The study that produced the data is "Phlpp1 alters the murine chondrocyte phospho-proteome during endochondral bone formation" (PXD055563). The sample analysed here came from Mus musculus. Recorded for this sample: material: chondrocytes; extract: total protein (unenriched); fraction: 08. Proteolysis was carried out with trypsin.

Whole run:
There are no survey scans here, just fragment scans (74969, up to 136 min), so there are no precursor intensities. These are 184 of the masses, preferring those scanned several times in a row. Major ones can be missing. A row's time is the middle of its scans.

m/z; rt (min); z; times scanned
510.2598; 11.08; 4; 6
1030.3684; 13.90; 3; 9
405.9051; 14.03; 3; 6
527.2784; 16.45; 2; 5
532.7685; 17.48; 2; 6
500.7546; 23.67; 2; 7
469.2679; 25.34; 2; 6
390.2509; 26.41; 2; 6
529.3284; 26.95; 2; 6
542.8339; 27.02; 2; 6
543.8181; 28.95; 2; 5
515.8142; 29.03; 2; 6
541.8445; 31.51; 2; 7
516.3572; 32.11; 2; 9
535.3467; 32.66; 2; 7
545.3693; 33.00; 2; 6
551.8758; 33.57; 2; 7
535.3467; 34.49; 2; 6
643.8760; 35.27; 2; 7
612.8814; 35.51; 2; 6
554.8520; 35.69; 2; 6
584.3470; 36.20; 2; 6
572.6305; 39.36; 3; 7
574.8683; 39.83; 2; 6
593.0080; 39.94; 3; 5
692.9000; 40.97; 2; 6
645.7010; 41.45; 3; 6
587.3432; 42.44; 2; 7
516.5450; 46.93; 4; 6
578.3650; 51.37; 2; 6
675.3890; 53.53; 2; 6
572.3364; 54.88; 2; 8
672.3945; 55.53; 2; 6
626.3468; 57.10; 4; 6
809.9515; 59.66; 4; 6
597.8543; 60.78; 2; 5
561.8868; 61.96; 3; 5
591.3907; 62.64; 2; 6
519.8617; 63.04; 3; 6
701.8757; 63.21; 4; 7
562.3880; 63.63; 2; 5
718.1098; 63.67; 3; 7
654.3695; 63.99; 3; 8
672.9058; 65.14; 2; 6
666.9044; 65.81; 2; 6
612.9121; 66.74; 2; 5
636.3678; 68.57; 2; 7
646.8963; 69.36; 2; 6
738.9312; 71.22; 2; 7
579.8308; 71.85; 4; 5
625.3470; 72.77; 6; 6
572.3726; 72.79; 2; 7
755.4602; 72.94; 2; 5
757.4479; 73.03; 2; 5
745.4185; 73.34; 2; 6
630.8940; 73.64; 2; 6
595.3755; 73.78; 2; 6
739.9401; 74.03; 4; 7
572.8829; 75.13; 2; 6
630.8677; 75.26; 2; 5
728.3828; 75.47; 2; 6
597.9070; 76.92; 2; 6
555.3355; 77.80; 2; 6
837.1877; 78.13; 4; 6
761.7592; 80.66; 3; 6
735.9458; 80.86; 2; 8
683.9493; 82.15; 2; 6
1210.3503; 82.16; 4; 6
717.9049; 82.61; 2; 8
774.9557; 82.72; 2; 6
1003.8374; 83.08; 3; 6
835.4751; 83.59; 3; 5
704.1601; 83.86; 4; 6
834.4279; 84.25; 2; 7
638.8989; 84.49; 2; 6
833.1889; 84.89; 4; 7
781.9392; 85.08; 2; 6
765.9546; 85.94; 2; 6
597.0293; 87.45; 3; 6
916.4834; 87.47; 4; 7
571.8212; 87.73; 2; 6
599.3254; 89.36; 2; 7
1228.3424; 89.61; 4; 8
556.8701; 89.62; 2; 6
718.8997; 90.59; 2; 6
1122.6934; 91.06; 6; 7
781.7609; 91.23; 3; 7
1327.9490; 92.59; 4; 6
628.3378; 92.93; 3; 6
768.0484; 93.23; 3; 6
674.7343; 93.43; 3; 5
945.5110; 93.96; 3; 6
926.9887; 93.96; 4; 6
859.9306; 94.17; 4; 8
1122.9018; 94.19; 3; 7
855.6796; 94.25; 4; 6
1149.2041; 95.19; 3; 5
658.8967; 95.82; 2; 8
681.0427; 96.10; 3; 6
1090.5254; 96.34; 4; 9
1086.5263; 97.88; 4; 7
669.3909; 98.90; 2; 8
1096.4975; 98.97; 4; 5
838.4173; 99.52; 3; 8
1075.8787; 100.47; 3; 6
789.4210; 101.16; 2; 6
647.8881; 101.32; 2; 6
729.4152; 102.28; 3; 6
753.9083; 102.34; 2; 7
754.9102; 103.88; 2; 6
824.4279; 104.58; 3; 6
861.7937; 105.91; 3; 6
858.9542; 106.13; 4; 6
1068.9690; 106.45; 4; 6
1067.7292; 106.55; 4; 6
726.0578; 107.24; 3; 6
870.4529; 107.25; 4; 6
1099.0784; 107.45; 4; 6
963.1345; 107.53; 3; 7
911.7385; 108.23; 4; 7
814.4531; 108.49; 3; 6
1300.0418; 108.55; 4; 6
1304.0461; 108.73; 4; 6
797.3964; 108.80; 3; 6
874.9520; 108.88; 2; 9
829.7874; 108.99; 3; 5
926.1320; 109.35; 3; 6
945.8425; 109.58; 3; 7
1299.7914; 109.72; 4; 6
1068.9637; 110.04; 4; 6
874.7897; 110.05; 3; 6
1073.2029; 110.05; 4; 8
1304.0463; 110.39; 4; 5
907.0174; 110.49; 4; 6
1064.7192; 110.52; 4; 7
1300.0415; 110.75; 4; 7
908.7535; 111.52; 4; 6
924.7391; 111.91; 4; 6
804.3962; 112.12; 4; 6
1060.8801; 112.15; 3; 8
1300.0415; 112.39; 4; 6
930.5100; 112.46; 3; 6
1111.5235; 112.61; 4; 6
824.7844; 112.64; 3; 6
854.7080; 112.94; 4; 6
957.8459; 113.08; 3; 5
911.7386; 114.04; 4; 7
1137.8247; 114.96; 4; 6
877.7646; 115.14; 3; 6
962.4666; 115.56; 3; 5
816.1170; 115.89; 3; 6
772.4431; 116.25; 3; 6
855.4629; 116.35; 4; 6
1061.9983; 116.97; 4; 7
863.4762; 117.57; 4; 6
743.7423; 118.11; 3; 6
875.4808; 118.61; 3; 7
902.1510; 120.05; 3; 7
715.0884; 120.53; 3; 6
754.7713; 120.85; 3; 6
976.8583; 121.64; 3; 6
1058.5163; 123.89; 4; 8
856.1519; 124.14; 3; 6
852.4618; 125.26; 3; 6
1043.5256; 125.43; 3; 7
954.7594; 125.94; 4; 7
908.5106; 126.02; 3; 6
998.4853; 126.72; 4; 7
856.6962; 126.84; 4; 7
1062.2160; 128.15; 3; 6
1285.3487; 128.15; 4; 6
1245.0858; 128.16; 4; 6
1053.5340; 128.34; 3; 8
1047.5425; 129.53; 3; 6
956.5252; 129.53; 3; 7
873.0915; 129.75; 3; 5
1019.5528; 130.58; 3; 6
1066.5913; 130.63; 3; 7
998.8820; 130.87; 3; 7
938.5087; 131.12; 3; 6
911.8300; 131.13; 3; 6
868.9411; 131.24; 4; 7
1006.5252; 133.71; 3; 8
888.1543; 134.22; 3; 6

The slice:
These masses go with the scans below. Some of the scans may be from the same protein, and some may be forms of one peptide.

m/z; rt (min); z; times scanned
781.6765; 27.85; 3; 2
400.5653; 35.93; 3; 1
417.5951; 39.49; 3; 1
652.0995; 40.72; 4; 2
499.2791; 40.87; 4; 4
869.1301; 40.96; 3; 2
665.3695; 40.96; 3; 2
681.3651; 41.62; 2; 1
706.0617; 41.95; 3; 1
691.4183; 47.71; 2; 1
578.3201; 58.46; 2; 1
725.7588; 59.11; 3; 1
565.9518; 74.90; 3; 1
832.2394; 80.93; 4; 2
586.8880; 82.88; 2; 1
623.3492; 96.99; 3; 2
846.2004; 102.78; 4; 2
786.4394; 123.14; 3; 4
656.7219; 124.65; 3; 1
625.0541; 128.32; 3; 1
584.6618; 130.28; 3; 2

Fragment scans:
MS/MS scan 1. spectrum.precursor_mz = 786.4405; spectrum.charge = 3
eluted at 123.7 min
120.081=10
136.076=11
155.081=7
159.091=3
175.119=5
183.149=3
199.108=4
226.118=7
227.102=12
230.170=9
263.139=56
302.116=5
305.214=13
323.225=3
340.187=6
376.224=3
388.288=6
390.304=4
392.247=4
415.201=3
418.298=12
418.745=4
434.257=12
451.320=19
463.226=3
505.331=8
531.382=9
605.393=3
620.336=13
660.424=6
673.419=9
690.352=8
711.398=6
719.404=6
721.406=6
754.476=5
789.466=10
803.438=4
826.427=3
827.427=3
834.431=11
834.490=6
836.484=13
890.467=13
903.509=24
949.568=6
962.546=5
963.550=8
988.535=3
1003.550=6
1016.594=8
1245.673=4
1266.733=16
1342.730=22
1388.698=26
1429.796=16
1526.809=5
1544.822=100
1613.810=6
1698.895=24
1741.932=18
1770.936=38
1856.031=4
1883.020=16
Fragment annotation:
1544.82 → b7+
263.14 → y2+
1698.90 → b9+
1429.80 → b6+
1266.73 → b5+
1883.02 → b11+
620.34 → b2+
305.21 → tag ion
434.26 → b1+
136.08 → imm. Y
834.43 → b4+
120.08 → imm. F
226.12 → int. PGA
155.08 → int. PG
719.40 → b3+
711.40 → int. DK[TMTpro]Y
1526.81 → b7-H2O+
827.43 → int. DK[TMTpro]YD isotope
159.09 → imm. W
826.43 → int. DK[TMTpro]YD
376.22 → y3+
Candidate sequences: {"[TMTpro]-EWVDK[TMTpro]YDPGALVIPF": "secure"}

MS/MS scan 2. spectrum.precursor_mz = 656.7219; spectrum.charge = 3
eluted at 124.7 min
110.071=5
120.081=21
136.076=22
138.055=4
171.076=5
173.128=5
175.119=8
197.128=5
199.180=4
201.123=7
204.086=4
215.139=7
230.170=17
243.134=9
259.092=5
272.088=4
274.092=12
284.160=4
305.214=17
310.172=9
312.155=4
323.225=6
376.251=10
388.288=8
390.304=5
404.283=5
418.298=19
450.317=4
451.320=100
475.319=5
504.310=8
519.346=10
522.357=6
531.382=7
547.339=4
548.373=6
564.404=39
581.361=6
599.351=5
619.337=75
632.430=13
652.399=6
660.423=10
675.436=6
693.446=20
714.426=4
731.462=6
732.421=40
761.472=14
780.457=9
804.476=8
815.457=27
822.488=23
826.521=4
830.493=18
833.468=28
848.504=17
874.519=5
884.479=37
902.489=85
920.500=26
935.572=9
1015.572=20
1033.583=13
Fragment annotation:
451.32 → y1+
902.49 → b6-H2O+
619.34 → b3+
732.42 → b4+
564.40 → y2+
833.47 → b5+
815.46 → b5-H2O+
920.50 → b6+
822.49 → y4+
693.45 → y3+
1015.57 → b7-H2O+
305.21 → tag ion
1033.58 → b7+
376.25 → b1+
243.13 → int. LE
935.57 → y5+
504.31 → b2+
804.48 → y4-H2O+
215.14 → int. LT
201.12 → int. SL
675.44 → y3-H2O+
197.13 → int. LT-H2O
259.09 → int. EE
173.13 → int. SL-CO
Candidate sequences: {"[TMTpro]-AQDLTSLLEELK[TMTpro]": "secure"}

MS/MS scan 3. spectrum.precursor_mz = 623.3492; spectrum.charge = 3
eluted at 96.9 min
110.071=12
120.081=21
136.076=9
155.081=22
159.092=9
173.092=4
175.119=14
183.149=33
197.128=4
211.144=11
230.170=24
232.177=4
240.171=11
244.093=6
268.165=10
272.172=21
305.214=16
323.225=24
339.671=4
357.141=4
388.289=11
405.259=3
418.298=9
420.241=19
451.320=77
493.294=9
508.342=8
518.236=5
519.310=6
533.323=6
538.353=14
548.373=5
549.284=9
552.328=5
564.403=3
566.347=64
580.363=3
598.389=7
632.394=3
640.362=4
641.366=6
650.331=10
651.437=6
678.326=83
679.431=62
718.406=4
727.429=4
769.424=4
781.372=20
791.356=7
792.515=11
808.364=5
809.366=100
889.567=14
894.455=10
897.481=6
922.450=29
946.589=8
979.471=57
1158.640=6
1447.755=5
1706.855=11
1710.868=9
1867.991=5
Fragment annotation:
809.37 → b4+
678.33 → b3+
451.32 → y1+
566.35 → y2+
679.43 → y3+
979.47 → b6+
183.15 → int. PI-CO
922.45 → b5+
155.08 → int. GP
781.37 → a4+
420.24 → b1+
305.21 → tag ion
889.57 → y5+
211.14 → int. PI
792.52 → y4+
894.46 → a5+
650.33 → a3+
268.17 → int. IGP
549.28 → b2+
946.59 → y6+
791.36 → b4-H2O+
Candidate sequences: {"[TMTpro]-DEEMIGPILDK[TMTpro]": "secure"}

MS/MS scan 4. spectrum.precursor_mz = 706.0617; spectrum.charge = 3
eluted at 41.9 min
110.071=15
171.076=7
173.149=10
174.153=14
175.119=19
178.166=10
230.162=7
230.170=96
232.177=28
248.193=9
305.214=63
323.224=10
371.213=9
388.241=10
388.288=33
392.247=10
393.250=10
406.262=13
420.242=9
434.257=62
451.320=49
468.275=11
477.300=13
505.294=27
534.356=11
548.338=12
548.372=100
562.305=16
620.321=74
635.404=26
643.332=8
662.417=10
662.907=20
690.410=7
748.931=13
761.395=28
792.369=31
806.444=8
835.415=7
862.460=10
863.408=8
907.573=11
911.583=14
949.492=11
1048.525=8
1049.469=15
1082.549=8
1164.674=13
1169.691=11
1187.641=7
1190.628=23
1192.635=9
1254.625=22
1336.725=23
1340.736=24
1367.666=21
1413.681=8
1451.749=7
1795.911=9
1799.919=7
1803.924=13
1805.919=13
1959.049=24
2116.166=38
Fragment annotation:
548.37 → y2+
620.32 → b3+
305.21 → tag ion
434.26 → b1+
451.32 → y1+
2116.17 → parent+
792.37 → b5+
505.29 → b2+
635.40 → y3+
662.91 → y7++
1049.47 → b8+
748.93 → y9++
406.26 → a1+
477.30 → a2+
534.36 → y4++
863.41 → b6+
806.44 → y10++
835.42 → a6+
690.41 → int. AGEK[TMTpro]
Candidate sequences: {"[TMTpro]-EAN[Deamidated]GDAGEK[TMTpro]SPK[TMTpro]": "secure"}

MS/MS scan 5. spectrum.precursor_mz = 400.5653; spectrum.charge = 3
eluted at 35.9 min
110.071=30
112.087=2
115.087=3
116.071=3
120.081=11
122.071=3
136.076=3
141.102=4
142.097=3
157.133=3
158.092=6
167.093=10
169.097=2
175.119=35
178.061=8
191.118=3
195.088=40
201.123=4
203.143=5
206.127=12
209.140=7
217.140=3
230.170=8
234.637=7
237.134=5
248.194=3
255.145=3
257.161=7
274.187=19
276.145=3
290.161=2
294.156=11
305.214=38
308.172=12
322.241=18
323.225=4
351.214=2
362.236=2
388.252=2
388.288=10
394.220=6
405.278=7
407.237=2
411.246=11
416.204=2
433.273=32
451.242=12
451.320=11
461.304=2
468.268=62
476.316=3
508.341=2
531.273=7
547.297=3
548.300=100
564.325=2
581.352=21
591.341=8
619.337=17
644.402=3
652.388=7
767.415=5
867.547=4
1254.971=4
Fragment annotation:
548.30 → b2+
468.27 → y4+
195.09 → int. GH
305.21 → tag ion
175.12 → y1+
433.27 → b1+
110.07 → imm. H
581.35 → y5+
274.19 → y2+
619.34 → b3+
451.24 → y4-NH3+
206.13 → y3++
308.17 → int. LGH
294.16 → int. GHV
411.25 → y3+
167.09 → int. GH-CO
591.34 → a3+
652.39 → y6+
531.27 → b2-NH3+
209.14 → int. HV-CO
405.28 → a1+
234.64 → y4++
257.16 → y2-NH3+
394.22 → y3-NH3+
158.09 → y1-NH3+
237.13 → int. HV
767.42 → y7+
564.33 → y5-NH3+
407.24 → int. LGHV
112.09 → imm. R-NH3
Candidate sequences: {"[TMTpro]-QDALGHVR": "secure"}

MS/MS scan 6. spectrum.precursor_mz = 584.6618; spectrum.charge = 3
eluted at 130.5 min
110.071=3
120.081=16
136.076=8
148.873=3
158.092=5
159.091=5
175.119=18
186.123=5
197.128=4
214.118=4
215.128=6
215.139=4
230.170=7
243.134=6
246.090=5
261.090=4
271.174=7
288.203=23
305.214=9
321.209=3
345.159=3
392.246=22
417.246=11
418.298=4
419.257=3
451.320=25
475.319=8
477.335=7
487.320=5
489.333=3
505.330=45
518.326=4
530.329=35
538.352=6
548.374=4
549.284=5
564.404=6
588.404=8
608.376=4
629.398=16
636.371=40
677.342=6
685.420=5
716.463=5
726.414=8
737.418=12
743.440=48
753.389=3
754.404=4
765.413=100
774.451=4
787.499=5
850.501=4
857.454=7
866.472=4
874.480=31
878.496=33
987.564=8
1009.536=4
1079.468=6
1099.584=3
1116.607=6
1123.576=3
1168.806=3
Fragment annotation:
765.41 → b4+
743.44 → y6+
505.33 → b2+
636.37 → b3+
530.33 → y4+
878.50 → b5+
874.48 → y7+
288.20 → y2+
392.25 → b1+
175.12 → y1+
629.40 → y5+
737.42 → a4+
417.25 → y3+
305.21 → tag ion
987.56 → y8+
726.41 → y6-NH3+
271.17 → y2-NH3+
477.34 → a2+
857.45 → y7-NH3+
243.13 → int. EL
1116.61 → y9+
487.32 → b2-H2O+
246.09 → int. MN
158.09 → y1-NH3+
186.12 → int. NV-CO
608.38 → a3+
850.50 → a5+
215.14 → int. EL-CO
214.12 → int. NV
261.09 → int. ME
1009.54 → b6+
345.16 → int. MNV
1123.58 → b7+
1099.58 → y9-NH3+
Candidate sequences: {"[TMTpro]-SIMELMNVLELR": "secure"}

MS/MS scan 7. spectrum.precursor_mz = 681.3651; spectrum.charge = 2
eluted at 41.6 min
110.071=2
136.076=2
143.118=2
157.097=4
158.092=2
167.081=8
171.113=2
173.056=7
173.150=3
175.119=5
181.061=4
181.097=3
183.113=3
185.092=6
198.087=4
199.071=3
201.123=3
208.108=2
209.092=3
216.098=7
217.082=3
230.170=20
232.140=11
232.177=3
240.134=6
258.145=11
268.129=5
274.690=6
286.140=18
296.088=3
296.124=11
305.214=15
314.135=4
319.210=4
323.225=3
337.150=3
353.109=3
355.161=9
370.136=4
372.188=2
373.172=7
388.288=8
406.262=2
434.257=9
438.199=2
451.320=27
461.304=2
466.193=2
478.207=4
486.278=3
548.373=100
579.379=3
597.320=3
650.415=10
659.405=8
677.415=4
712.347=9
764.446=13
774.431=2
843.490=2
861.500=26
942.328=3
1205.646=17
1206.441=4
Fragment annotation:
548.37 → y2+
451.32 → y1+
861.50 → y5+
286.14 → b3+
305.21 → tag ion
764.45 → y4+
296.12 → int. PSE-H2O
258.15 → a3+
355.16 → b4-H2O+
659.41 → y3-H2O+
167.08 → int. PS-H2O
173.06 → b2+
373.17 → b4+
216.10 → int. SQ
185.09 → int. PS
268.13 → b3-H2O+
314.14 → int. PSE
677.42 → y3+
157.10 → int. PS-CO
198.09 → int. SQ-H2O
201.12 → int. LS
199.07 → int. SE-H2O
486.28 → y6-H2O++
217.08 → int. SE
183.11 → int. LS-H2O
143.12 → int. GL-CO
843.49 → y5-H2O+
171.11 → int. GL
Candidate sequences: {"DGLSQPSEPK[TMTpro]": "secure"}

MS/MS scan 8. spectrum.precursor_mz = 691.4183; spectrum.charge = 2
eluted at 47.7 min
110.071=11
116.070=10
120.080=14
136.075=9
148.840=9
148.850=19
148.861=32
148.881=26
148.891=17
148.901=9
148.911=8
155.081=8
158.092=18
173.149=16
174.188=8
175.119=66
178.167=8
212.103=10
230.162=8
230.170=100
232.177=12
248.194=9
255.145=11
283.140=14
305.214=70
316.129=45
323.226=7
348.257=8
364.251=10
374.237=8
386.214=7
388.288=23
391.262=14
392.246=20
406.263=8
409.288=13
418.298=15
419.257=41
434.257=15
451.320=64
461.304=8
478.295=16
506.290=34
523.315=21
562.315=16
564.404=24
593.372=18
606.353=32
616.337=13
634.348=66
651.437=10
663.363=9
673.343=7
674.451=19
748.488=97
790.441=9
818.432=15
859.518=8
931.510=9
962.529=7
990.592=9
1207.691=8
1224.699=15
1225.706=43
Fragment annotation:
748.49 → y4+
305.21 → tag ion
634.35 → b3+
451.32 → y1+
419.26 → b1+
506.29 → b2+
606.35 → a3+
564.40 → y2+
478.30 → a2+
818.43 → b5+
391.26 → a1+
616.34 → b3-H2O+
651.44 → y3+
931.51 → b6+
790.44 → a5+
859.52 → y5-NH3+
Candidate sequences: {"[TMTpro]-NSQPSLK[TMTpro]": "secure"}

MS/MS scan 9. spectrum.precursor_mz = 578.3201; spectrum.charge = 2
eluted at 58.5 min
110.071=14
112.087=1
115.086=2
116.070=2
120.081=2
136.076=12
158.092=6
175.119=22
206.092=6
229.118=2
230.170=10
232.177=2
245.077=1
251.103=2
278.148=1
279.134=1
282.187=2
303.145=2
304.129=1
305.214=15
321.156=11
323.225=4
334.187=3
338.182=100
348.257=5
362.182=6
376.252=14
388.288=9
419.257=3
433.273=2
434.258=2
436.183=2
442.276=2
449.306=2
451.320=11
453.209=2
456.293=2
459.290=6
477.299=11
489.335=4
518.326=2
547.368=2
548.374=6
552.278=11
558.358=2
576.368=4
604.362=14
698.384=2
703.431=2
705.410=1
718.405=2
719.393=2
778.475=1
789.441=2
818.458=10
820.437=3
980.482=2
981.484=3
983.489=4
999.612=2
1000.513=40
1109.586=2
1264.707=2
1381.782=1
Fragment annotation:
338.18 → y2+
175.12 → y1+
305.21 → tag ion
376.25 → b1+
604.36 → b3+
136.08 → imm. Y
552.28 → y4+
321.16 → y2-NH3+
818.46 → b5+
158.09 → y1-NH3+
348.26 → a1+
576.37 → a3+
489.34 → b2+
436.18 → y3-NH3+
703.43 → b4+
453.21 → y3+
229.12 → int. LD
112.09 → imm. R-NH3
Candidate sequences: {"[TMTpro]-ALDVDYR": "secure"}

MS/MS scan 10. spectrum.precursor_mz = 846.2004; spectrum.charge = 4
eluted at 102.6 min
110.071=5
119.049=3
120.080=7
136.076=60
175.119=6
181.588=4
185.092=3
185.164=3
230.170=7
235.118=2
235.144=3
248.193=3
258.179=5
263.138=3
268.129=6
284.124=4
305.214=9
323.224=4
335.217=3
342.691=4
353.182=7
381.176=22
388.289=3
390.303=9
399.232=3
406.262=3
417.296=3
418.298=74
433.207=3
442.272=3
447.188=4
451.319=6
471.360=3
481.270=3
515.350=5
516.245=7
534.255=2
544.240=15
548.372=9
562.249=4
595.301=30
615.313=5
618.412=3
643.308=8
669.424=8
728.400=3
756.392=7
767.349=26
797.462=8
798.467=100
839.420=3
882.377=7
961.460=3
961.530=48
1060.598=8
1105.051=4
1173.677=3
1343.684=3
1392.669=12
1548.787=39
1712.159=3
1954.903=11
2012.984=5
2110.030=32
Fragment annotation:
798.47 → b5+
418.30 → b1+
136.08 → imm. Y
961.53 → b6+
1548.79 → y10+
2110.03 → y15+
595.30 → y4+
767.35 → y6+
381.18 → int. PPGE
544.24 → int. PPGEY
305.21 → tag ion
390.30 → a1+
643.31 → int. PPGEYV
669.42 → b4+
1060.60 → b7+
120.08 → imm. F
882.38 → y7+
175.12 → y1+
2012.98 → y14+
110.07 → imm. H
515.35 → b2+
284.12 → int. PGE
447.19 → int. PGEY
562.25 → int. PSTFE
1105.05 → y16++
839.42 → y11++
185.09 → int. PS
235.14 → int. YV-CO
263.14 → int. YV
433.21 → int. PSTF
1173.68 → b8+
235.12 → int. PH
Candidate sequences: {"[TMTpro]-LPPGEYVLVPSTFEPHK[TMTpro]DGDFC[Carbamidomethyl]IR": "secure"}

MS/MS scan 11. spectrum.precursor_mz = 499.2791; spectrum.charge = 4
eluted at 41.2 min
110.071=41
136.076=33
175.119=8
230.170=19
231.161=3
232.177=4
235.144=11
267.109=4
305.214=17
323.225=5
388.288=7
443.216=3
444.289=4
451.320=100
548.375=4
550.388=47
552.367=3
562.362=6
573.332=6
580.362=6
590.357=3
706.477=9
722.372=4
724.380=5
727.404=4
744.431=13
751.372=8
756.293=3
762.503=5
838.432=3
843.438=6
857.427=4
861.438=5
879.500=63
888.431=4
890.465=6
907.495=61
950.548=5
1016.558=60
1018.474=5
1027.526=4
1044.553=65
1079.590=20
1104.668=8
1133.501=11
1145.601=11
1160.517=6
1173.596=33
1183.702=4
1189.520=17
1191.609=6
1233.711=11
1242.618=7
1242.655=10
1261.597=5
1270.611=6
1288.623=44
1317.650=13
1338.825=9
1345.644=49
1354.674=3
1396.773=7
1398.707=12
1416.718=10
Fragment annotation:
451.32 → y1+
1044.55 → b6+
879.50 → a5+
907.50 → b5+
1016.56 → a6+
1345.64 → b9+
550.39 → y2+
1288.62 → b8+
110.07 → imm. H
1173.60 → b7+
136.08 → imm. Y
305.21 → tag ion
744.43 → b4+
1317.65 → a9+
1145.60 → a7+
706.48 → y4+
562.36 → a2+
890.47 → b5-NH3+
573.33 → b2-NH3+
1270.61 → b8-H2O+
950.55 → y6+
727.40 → b4-NH3+
267.11 → int. HE
1027.53 → b6-NH3+
231.16 → b1++
590.36 → b2+
Candidate sequences: {"[TMTpro]-REPGYHEN[Deamidated]GVVK[TMTpro]": "secure"}

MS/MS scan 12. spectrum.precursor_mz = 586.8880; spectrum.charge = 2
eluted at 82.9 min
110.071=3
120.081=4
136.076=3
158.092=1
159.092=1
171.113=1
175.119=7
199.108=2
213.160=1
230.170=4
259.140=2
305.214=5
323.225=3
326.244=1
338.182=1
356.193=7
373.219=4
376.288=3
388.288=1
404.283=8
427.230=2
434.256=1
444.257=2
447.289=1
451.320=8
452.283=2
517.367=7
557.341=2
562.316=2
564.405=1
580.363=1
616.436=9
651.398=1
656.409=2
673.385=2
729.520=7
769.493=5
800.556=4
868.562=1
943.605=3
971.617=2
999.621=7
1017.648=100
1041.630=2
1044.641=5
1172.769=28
Fragment annotation:
1172.77 → parent+
616.44 → b3+
404.28 → b1+
175.12 → y1+
356.19 → y3-NH3+
517.37 → b2+
729.52 → b4+
305.21 → tag ion
769.49 → y7+
373.22 → y3+
800.56 → b5+
376.29 → a1+
557.34 → y5+
444.26 → y4+
656.41 → y6+
427.23 → y4-NH3+
259.14 → y2-NH3+
158.09 → y1-NH3+
326.24 → int. LVL
Candidate sequences: {"[TMTpro]-VLVLAPTR": "secure"}

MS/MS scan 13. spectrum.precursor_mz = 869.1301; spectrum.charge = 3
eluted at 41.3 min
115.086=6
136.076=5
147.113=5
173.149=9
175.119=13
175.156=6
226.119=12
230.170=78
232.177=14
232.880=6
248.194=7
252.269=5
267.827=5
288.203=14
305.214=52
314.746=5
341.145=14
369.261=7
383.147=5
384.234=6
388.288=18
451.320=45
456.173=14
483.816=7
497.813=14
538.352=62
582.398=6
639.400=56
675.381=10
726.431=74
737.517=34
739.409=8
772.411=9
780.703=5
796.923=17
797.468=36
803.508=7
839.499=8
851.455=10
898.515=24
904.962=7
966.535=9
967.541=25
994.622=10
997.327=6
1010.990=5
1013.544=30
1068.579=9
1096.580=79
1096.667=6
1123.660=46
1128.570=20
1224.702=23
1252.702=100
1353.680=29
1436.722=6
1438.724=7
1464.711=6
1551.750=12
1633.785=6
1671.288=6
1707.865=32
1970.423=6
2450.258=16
Fragment annotation:
1252.70 → b5+
726.43 → y4+
538.35 → y2+
639.40 → y3+
305.21 → tag ion
1123.66 → b4+
451.32 → y1+
797.47 → y5+
737.52 → b1+
1707.87 → b9+
1013.54 → y7+
1353.68 → y10+
898.52 → y6+
1224.70 → a5+
1128.57 → y8+
796.92 → b8++
456.17 → int. PQDD
341.15 → int. PQD
497.81 → b3++
226.12 → int. PQ
994.62 → b3+
675.38 → b6++
739.41 → b7++
369.26 → b1++
904.96 → b10++
1464.71 → y11-H2O+
Candidate sequences: {"[TMTpro]-K[TMTpro]QEEEPQDDTASTSK[TMTpro]": "secure"}

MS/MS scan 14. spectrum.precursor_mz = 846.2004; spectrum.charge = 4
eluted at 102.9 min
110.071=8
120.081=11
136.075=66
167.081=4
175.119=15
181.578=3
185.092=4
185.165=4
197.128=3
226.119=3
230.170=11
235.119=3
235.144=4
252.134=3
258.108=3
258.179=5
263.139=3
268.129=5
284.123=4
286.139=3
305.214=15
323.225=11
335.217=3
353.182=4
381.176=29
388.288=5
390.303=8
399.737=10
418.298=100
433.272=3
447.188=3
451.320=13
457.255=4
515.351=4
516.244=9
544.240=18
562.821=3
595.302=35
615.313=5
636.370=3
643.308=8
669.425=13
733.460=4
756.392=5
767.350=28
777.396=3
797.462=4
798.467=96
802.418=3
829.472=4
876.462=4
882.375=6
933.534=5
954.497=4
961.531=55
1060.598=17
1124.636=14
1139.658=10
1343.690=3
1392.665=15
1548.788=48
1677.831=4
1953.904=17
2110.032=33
Same precursor as scan 10 and at about the same time. Recurring here: scan 10's b6+, b7+, y1+, y4+, y6+, y7+, y10+ and y15+.
Fragment annotation:
418.30 → b1+
798.47 → b5+
136.08 → imm. Y
961.53 → b6+
1548.79 → y10+
595.30 → y4+
2110.03 → y15+
381.18 → int. PPGE
767.35 → y6+
544.24 → int. PPGEY
1060.60 → b7+
305.21 → tag ion
175.12 → y1+
669.43 → b4+
120.08 → imm. F
390.30 → a1+
643.31 → int. PPGEYV
110.07 → imm. H
882.38 → y7+
933.53 → a6+
268.13 → int. PST-H2O
235.14 → int. YV-CO
515.35 → b2+
1677.83 → y11+
954.50 → int. PHK[TMTpro]DGD
284.12 → int. PGE
167.08 → int. PS-H2O
185.09 → int. PS
286.14 → int. PST
197.13 → int. VP
263.14 → int. YV
235.12 → int. PH
447.19 → int. PGEY
252.13 → int. PPG
Candidate sequences: {"[TMTpro]-LPPGEYVLVPSTFEPHK[TMTpro]DGDFC[Carbamidomethyl]IR": "secure"}

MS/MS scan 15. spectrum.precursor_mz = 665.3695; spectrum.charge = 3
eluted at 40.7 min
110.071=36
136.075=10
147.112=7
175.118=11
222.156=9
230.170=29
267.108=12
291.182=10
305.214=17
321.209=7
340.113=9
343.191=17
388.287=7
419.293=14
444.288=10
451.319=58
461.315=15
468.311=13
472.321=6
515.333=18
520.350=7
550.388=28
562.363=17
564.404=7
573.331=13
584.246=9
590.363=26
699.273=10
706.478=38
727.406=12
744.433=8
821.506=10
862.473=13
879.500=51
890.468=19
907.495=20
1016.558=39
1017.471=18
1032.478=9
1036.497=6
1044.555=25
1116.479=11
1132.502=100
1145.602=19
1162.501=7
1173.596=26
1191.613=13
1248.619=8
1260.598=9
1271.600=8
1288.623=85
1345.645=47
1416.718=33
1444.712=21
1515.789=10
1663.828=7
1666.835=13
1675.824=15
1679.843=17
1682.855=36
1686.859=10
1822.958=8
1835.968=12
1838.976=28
Same neutral mass as scan 11, at another charge and at about the same time. Recurring here: that scan's b5+, b6+, b7+, b8+, b9+, y1+, y2+ and y4+.
Fragment annotation:
1288.62 → b8+
451.32 → y1+
879.50 → a5+
1345.65 → b9+
1016.56 → a6+
706.48 → y4+
110.07 → imm. H
1416.72 → a10+
550.39 → y2+
1173.60 → b7+
590.36 → b2+
1044.56 → b6+
1444.71 → b10+
907.50 → b5+
1145.60 → a7+
890.47 → b5-NH3+
562.36 → a2+
305.21 → tag ion
461.32 → b1+
573.33 → b2-NH3+
727.41 → b4-NH3+
267.11 → int. HE
821.51 → y5+
699.27 → int. PGYHEN[Deamidated]
136.08 → imm. Y
1515.79 → y11-H2O+
584.25 → int. PGYHE
744.43 → b4+
1271.60 → b8-NH3+
Candidate sequences: {"[TMTpro]-REPGYHEN[Deamidated]GVVK[TMTpro]": "secure"}

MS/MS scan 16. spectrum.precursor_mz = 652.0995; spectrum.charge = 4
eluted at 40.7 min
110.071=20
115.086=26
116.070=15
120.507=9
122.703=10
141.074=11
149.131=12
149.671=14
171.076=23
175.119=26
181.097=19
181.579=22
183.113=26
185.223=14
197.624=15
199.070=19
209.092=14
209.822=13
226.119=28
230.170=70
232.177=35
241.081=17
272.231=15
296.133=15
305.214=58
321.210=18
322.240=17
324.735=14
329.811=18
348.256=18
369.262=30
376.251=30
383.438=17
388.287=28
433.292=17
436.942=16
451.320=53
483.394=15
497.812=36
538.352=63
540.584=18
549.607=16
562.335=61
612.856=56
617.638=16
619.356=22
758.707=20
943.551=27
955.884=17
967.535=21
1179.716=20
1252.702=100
Same neutral mass as scan 13, at another charge. Shared peaks include scan 13's b1++, b3++, b5+, y1+ and y2+.
Fragment annotation:
1252.70 → b5+
538.35 → y2+
562.34 → b4++
305.21 → tag ion
451.32 → y1+
497.81 → b3++
369.26 → b1++
433.29 → b2++
Candidate sequences: {"[TMTpro]-K[TMTpro]QEEEPQDDTASTSK[TMTpro]": "secure"}

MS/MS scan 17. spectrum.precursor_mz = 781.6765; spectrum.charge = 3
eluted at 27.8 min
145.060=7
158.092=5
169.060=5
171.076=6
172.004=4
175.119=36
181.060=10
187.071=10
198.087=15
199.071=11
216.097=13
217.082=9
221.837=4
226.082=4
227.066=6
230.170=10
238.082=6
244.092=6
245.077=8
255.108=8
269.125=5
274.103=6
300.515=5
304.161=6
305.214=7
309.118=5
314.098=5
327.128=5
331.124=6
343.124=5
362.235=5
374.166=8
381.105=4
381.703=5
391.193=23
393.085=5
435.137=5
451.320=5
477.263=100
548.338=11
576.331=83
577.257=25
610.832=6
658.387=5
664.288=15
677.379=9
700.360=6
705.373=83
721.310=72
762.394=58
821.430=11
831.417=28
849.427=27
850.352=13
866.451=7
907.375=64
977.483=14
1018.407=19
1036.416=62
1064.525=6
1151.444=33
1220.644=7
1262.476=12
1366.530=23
Fragment annotation:
477.26 → b2+
705.37 → b4+
576.33 → b3+
721.31 → y7+
907.38 → y9+
1036.42 → y10+
762.39 → b5+
175.12 → y1+
1151.44 → y11+
831.42 → b6-H2O+
849.43 → b6+
577.26 → y5+
1366.53 → y13+
391.19 → y3+
1018.41 → y10-H2O+
198.09 → int. SQ-H2O
664.29 → y6+
977.48 → b7+
216.10 → int. SQ
850.35 → y8+
1262.48 → y12-NH3+
821.43 → a6+
199.07 → int. ES-H2O
548.34 → a3+
187.07 → int. EG
677.38 → a4+
217.08 → int. ES
245.08 → int. DE
374.17 → y3-NH3+
305.21 → tag ion
145.06 → int. GS
331.12 → int. SQD
1064.53 → b8+
227.07 → int. DE-H2O
244.09 → int. QD
304.16 → y2+
274.10 → int. EGS
362.24 → b1+
169.06 → int. EG-H2O
158.09 → y1-NH3+
Candidate sequences: {"[TMTpro]-GDVEGSQSQDEGEGSGESER": "secure"}

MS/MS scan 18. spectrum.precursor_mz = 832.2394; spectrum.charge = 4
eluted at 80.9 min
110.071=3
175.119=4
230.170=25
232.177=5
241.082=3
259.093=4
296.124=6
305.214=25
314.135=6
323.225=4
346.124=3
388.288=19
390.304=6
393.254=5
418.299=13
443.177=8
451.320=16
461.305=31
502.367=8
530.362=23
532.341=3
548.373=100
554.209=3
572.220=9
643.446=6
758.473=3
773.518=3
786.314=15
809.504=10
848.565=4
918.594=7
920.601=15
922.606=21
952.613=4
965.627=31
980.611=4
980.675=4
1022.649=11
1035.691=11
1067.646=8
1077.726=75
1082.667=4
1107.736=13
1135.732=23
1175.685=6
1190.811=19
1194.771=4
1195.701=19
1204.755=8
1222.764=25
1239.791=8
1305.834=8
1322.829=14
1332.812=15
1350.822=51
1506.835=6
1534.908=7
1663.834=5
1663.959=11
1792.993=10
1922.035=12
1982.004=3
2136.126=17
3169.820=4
Fragment annotation:
548.37 → y2+
1077.73 → y4+
1350.82 → b7+
965.63 → b3+
305.21 → tag ion
1222.76 → b6+
530.36 → y2-H2O+
1135.73 → b5+
1190.81 → y5+
2136.13 → b14+
451.32 → y1+
1332.81 → b7-H2O+
1322.83 → a7+
1107.74 → a5+
418.30 → b1+
1922.04 → b12+
1022.65 → b4+
1663.96 → b10+
1792.99 → b11+
572.22 → int. PSEEE
443.18 → int. PSEE
1305.83 → y6+
1204.76 → b6-H2O+
1534.91 → b9+
296.12 → int. PSE-H2O
643.45 → int. IPK[TMTpro]
314.14 → int. PSE
390.30 → a1+
259.09 → int. EE
980.68 → y3+
1194.77 → a6+
346.12 → int. SEE
758.47 → y8-H2O++
241.08 → int. EE-H2O
Candidate sequences: {"[TMTpro]-LK[TMTpro]N[Deamidated]GLSQPSEEEVDIPK[TMTpro]PK[TMTpro]": "secure"}

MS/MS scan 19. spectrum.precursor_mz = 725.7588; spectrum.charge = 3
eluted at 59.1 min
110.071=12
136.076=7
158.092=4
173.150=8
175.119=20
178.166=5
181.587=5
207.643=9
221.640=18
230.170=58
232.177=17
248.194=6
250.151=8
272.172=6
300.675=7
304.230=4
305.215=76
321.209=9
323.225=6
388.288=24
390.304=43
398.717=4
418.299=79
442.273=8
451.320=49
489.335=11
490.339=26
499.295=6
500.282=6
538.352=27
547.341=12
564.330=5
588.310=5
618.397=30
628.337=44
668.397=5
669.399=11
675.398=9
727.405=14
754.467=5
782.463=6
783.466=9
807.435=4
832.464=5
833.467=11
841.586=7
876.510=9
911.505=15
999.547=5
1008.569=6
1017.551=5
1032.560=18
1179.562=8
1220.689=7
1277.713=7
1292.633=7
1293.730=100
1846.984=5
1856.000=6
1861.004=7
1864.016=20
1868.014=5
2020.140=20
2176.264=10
Fragment annotation:
418.30 → b1+
305.22 → tag ion
451.32 → y1+
390.30 → a1+
490.34 → y3-NH3++
547.34 → b2+
675.40 → b3+
1179.56 → b7+
Candidate sequences: {"[TMTpro]-LEQC[Carbamidomethyl]NTELK[TMTpro]K[TMTpro]": "secure"}

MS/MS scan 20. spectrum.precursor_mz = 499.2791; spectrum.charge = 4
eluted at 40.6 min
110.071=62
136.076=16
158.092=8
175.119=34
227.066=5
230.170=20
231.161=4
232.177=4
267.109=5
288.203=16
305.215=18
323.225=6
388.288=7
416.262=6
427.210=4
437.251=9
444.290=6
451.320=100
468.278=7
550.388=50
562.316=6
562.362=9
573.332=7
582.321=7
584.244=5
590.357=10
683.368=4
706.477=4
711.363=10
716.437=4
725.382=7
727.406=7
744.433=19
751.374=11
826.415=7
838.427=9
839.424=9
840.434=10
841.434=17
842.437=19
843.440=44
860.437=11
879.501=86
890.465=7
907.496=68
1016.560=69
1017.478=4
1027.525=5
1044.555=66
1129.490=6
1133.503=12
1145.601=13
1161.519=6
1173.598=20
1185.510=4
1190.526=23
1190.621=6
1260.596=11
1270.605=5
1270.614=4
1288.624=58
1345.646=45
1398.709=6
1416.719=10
Same precursor as scan 11. The peaks in common include that scan's b5+, b6+, b7+, b8+, b9+, y1+, y2+ and y4+.
Fragment annotation:
451.32 → y1+
879.50 → a5+
1016.56 → a6+
907.50 → b5+
1044.56 → b6+
110.07 → imm. H
1288.62 → b8+
550.39 → y2+
1345.65 → b9+
1173.60 → b7+
744.43 → b4+
305.22 → tag ion
136.08 → imm. Y
1145.60 → a7+
590.36 → b2+
562.36 → a2+
727.41 → b4-NH3+
573.33 → b2-NH3+
890.47 → b5-NH3+
267.11 → int. HE
1027.53 → b6-NH3+
584.24 → int. PGYHE
706.48 → y4+
716.44 → a4+
231.16 → b1++
1270.61 → b8-H2O+
Candidate sequences: {"[TMTpro]-REPGYHEN[Deamidated]GVVK[TMTpro]": "probable"}

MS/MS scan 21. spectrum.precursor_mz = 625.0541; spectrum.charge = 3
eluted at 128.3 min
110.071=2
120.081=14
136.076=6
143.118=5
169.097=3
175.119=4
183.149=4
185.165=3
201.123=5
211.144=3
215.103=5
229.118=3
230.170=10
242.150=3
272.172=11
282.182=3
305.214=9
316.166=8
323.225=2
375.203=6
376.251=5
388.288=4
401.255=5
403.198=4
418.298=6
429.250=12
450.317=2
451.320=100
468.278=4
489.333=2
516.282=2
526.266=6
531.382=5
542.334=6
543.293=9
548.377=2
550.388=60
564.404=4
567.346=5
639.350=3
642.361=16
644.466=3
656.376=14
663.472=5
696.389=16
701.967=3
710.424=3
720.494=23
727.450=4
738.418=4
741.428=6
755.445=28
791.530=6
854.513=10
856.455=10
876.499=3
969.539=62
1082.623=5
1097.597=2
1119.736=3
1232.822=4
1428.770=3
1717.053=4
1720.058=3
Fragment annotation:
451.32 → y1+
969.54 → b9+
550.39 → y2+
755.45 → b7+
720.49 → y4+
642.36 → int. PAFLNV
120.08 → imm. F
656.38 → b6+
429.25 → b4+
854.51 → b8+
543.29 → int. PAFLN
305.21 → tag ion
316.17 → int. PAF
542.33 → b5+
791.53 → y5+
375.20 → int. FLN
401.26 → a4+
663.47 → y3+
201.12 → int. DI-CO
1082.62 → b10+
215.10 → int. VD
727.45 → a7+
183.15 → a2+
738.42 → b7-NH3+
639.35 → b6-NH3+
211.14 → b2+
242.15 → int. IAG
169.10 → int. PA
282.18 → b3+
229.12 → int. DI
Candidate sequences: {"IPAFLNVVDIAGLVK[TMTpro]": "secure"}

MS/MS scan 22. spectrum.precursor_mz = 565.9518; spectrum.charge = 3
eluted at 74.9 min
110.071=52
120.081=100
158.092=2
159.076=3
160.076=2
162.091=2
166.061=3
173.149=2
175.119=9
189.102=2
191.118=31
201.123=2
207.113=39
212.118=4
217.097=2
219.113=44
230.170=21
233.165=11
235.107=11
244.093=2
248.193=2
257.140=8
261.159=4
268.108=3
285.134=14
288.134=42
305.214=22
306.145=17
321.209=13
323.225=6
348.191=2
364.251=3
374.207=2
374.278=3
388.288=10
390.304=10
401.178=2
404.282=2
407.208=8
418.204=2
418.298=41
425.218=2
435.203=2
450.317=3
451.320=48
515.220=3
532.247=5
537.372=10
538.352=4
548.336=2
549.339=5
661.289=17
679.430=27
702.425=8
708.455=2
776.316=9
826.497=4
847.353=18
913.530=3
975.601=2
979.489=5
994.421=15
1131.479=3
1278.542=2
Fragment annotation:
120.08 → imm. F
110.07 → imm. H
219.11 → int. FA
418.30 → b1+
191.12 → int. FA-CO
305.21 → tag ion
847.35 → y7+
661.29 → y5+
994.42 → y8+
285.13 → int. FH
537.37 → a2+
390.30 → a1+
175.12 → y1+
776.32 → y6+
702.43 → b3+
257.14 → int. FH-CO
532.25 → y4+
1131.48 → y9+
515.22 → y4-NH3+
401.18 → y3-NH3+
418.20 → y3+
158.09 → y1-NH3+
1278.54 → y10+
244.09 → int. EN
Candidate sequences: {"[TMTpro]-LFHFADENNER": "secure"}

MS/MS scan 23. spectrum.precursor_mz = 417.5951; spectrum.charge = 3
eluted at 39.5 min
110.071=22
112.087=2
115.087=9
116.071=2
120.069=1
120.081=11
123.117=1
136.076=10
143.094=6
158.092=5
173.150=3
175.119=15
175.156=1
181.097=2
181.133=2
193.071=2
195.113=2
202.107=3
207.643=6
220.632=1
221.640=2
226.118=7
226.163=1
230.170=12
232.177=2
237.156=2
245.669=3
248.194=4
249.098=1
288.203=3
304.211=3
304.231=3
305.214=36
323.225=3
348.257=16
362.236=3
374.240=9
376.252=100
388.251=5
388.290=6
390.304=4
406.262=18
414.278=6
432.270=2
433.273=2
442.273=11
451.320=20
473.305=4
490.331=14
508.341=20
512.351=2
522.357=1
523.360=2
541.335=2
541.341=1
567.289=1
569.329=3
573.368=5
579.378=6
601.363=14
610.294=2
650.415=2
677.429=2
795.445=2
Fragment annotation:
376.25 → b1+
305.21 → tag ion
451.32 → y1+
508.34 → y2+
348.26 → a1+
601.36 → b3+
490.33 → y2-H2O+
579.38 → y3+
573.37 → a3+
473.31 → b2+
650.42 → y4+
226.16 → y1++
Candidate sequences: {"[TMTpro]-APQAAGK[TMTpro]": "secure"}

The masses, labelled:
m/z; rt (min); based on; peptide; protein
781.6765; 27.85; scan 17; [TMTpro]-GDVEGSQSQDEGEGSGESER; Smc3
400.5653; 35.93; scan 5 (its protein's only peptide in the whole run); [TMTpro]-QDALGHVR; Agpat5 (rests on one peptide)
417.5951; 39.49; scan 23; [TMTpro]-APQAAGK[TMTpro]; Ola1
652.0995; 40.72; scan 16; [TMTpro]-K[TMTpro]QEEEPQDDTASTSK[TMTpro]; Ddx21
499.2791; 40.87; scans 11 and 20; [TMTpro]-REPGYHEN[Deamidated]GVVK[TMTpro]; Tram2
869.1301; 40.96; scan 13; [TMTpro]-K[TMTpro]QEEEPQDDTASTSK[TMTpro]; Ddx21
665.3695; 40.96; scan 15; [TMTpro]-REPGYHEN[Deamidated]GVVK[TMTpro]; Tram2
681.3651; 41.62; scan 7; DGLSQPSEPK[TMTpro]; Ddx21
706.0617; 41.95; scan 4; [TMTpro]-EAN[Deamidated]GDAGEK[TMTpro]SPK[TMTpro]; Ddx21
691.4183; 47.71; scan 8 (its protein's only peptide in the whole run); [TMTpro]-NSQPSLK[TMTpro]; Mtdh (rests on one peptide)
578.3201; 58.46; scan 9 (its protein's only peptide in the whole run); [TMTpro]-ALDVDYR; Crnkl1 (rests on one peptide)
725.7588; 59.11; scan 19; [TMTpro]-LEQC[Carbamidomethyl]NTELK[TMTpro]K[TMTpro]; Smc3
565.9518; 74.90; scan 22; [TMTpro]-LFHFADENNER; Tram2
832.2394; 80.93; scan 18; [TMTpro]-LK[TMTpro]N[Deamidated]GLSQPSEEEVDIPK[TMTpro]PK[TMTpro]; Ddx21
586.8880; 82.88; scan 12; [TMTpro]-VLVLAPTR; Ddx21 (or a close relative)
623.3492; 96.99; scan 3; [TMTpro]-DEEMIGPILDK[TMTpro]; Ola1
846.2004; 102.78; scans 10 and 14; [TMTpro]-LPPGEYVLVPSTFEPHK[TMTpro]DGDFC[Carbamidomethyl]IR; Capn2
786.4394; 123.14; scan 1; [TMTpro]-EWVDK[TMTpro]YDPGALVIPF; Ola1
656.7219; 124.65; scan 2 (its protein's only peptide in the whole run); [TMTpro]-AQDLTSLLEELK[TMTpro]; Syne2 (rests on one peptide)
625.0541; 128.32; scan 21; IPAFLNVVDIAGLVK[TMTpro]; Ola1
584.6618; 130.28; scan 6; [TMTpro]-SIMELMNVLELR; Smc3

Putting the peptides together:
- Scans 1, 3, 21 and 23: 4 peptides of Obg-like ATPase 1 (Ola1, Q9CZ30). These scans cover residues 84-98, 156-166, 249-263 and 327-333 of its 396 residues.
- Scans 4, 7, 12, 13, 16 and 18: 5 peptides of Nucleolar RNA helicase 2 (Ddx21, Q9JIK5). These scans cover residues 78-92, 135-146, 184-202, 223-232 and 335-342 of its 851 residues. 1 of the peptides could also come from a close relative.
- Scans 6, 17 and 19: 3 peptides of Structural maintenance of chromosomes protein 3 (Smc3, Q9CW03). These scans cover residues 969-978, 1013-1024 and 1060-1079 of its 1217 residues.
- Scans 11, 15, 20 and 22: 2 peptides of Translocating chain-associated membrane protein 2 (Tram2, Q924Z5). These scans cover residues 233-243 and 344-355 of its 370 residues.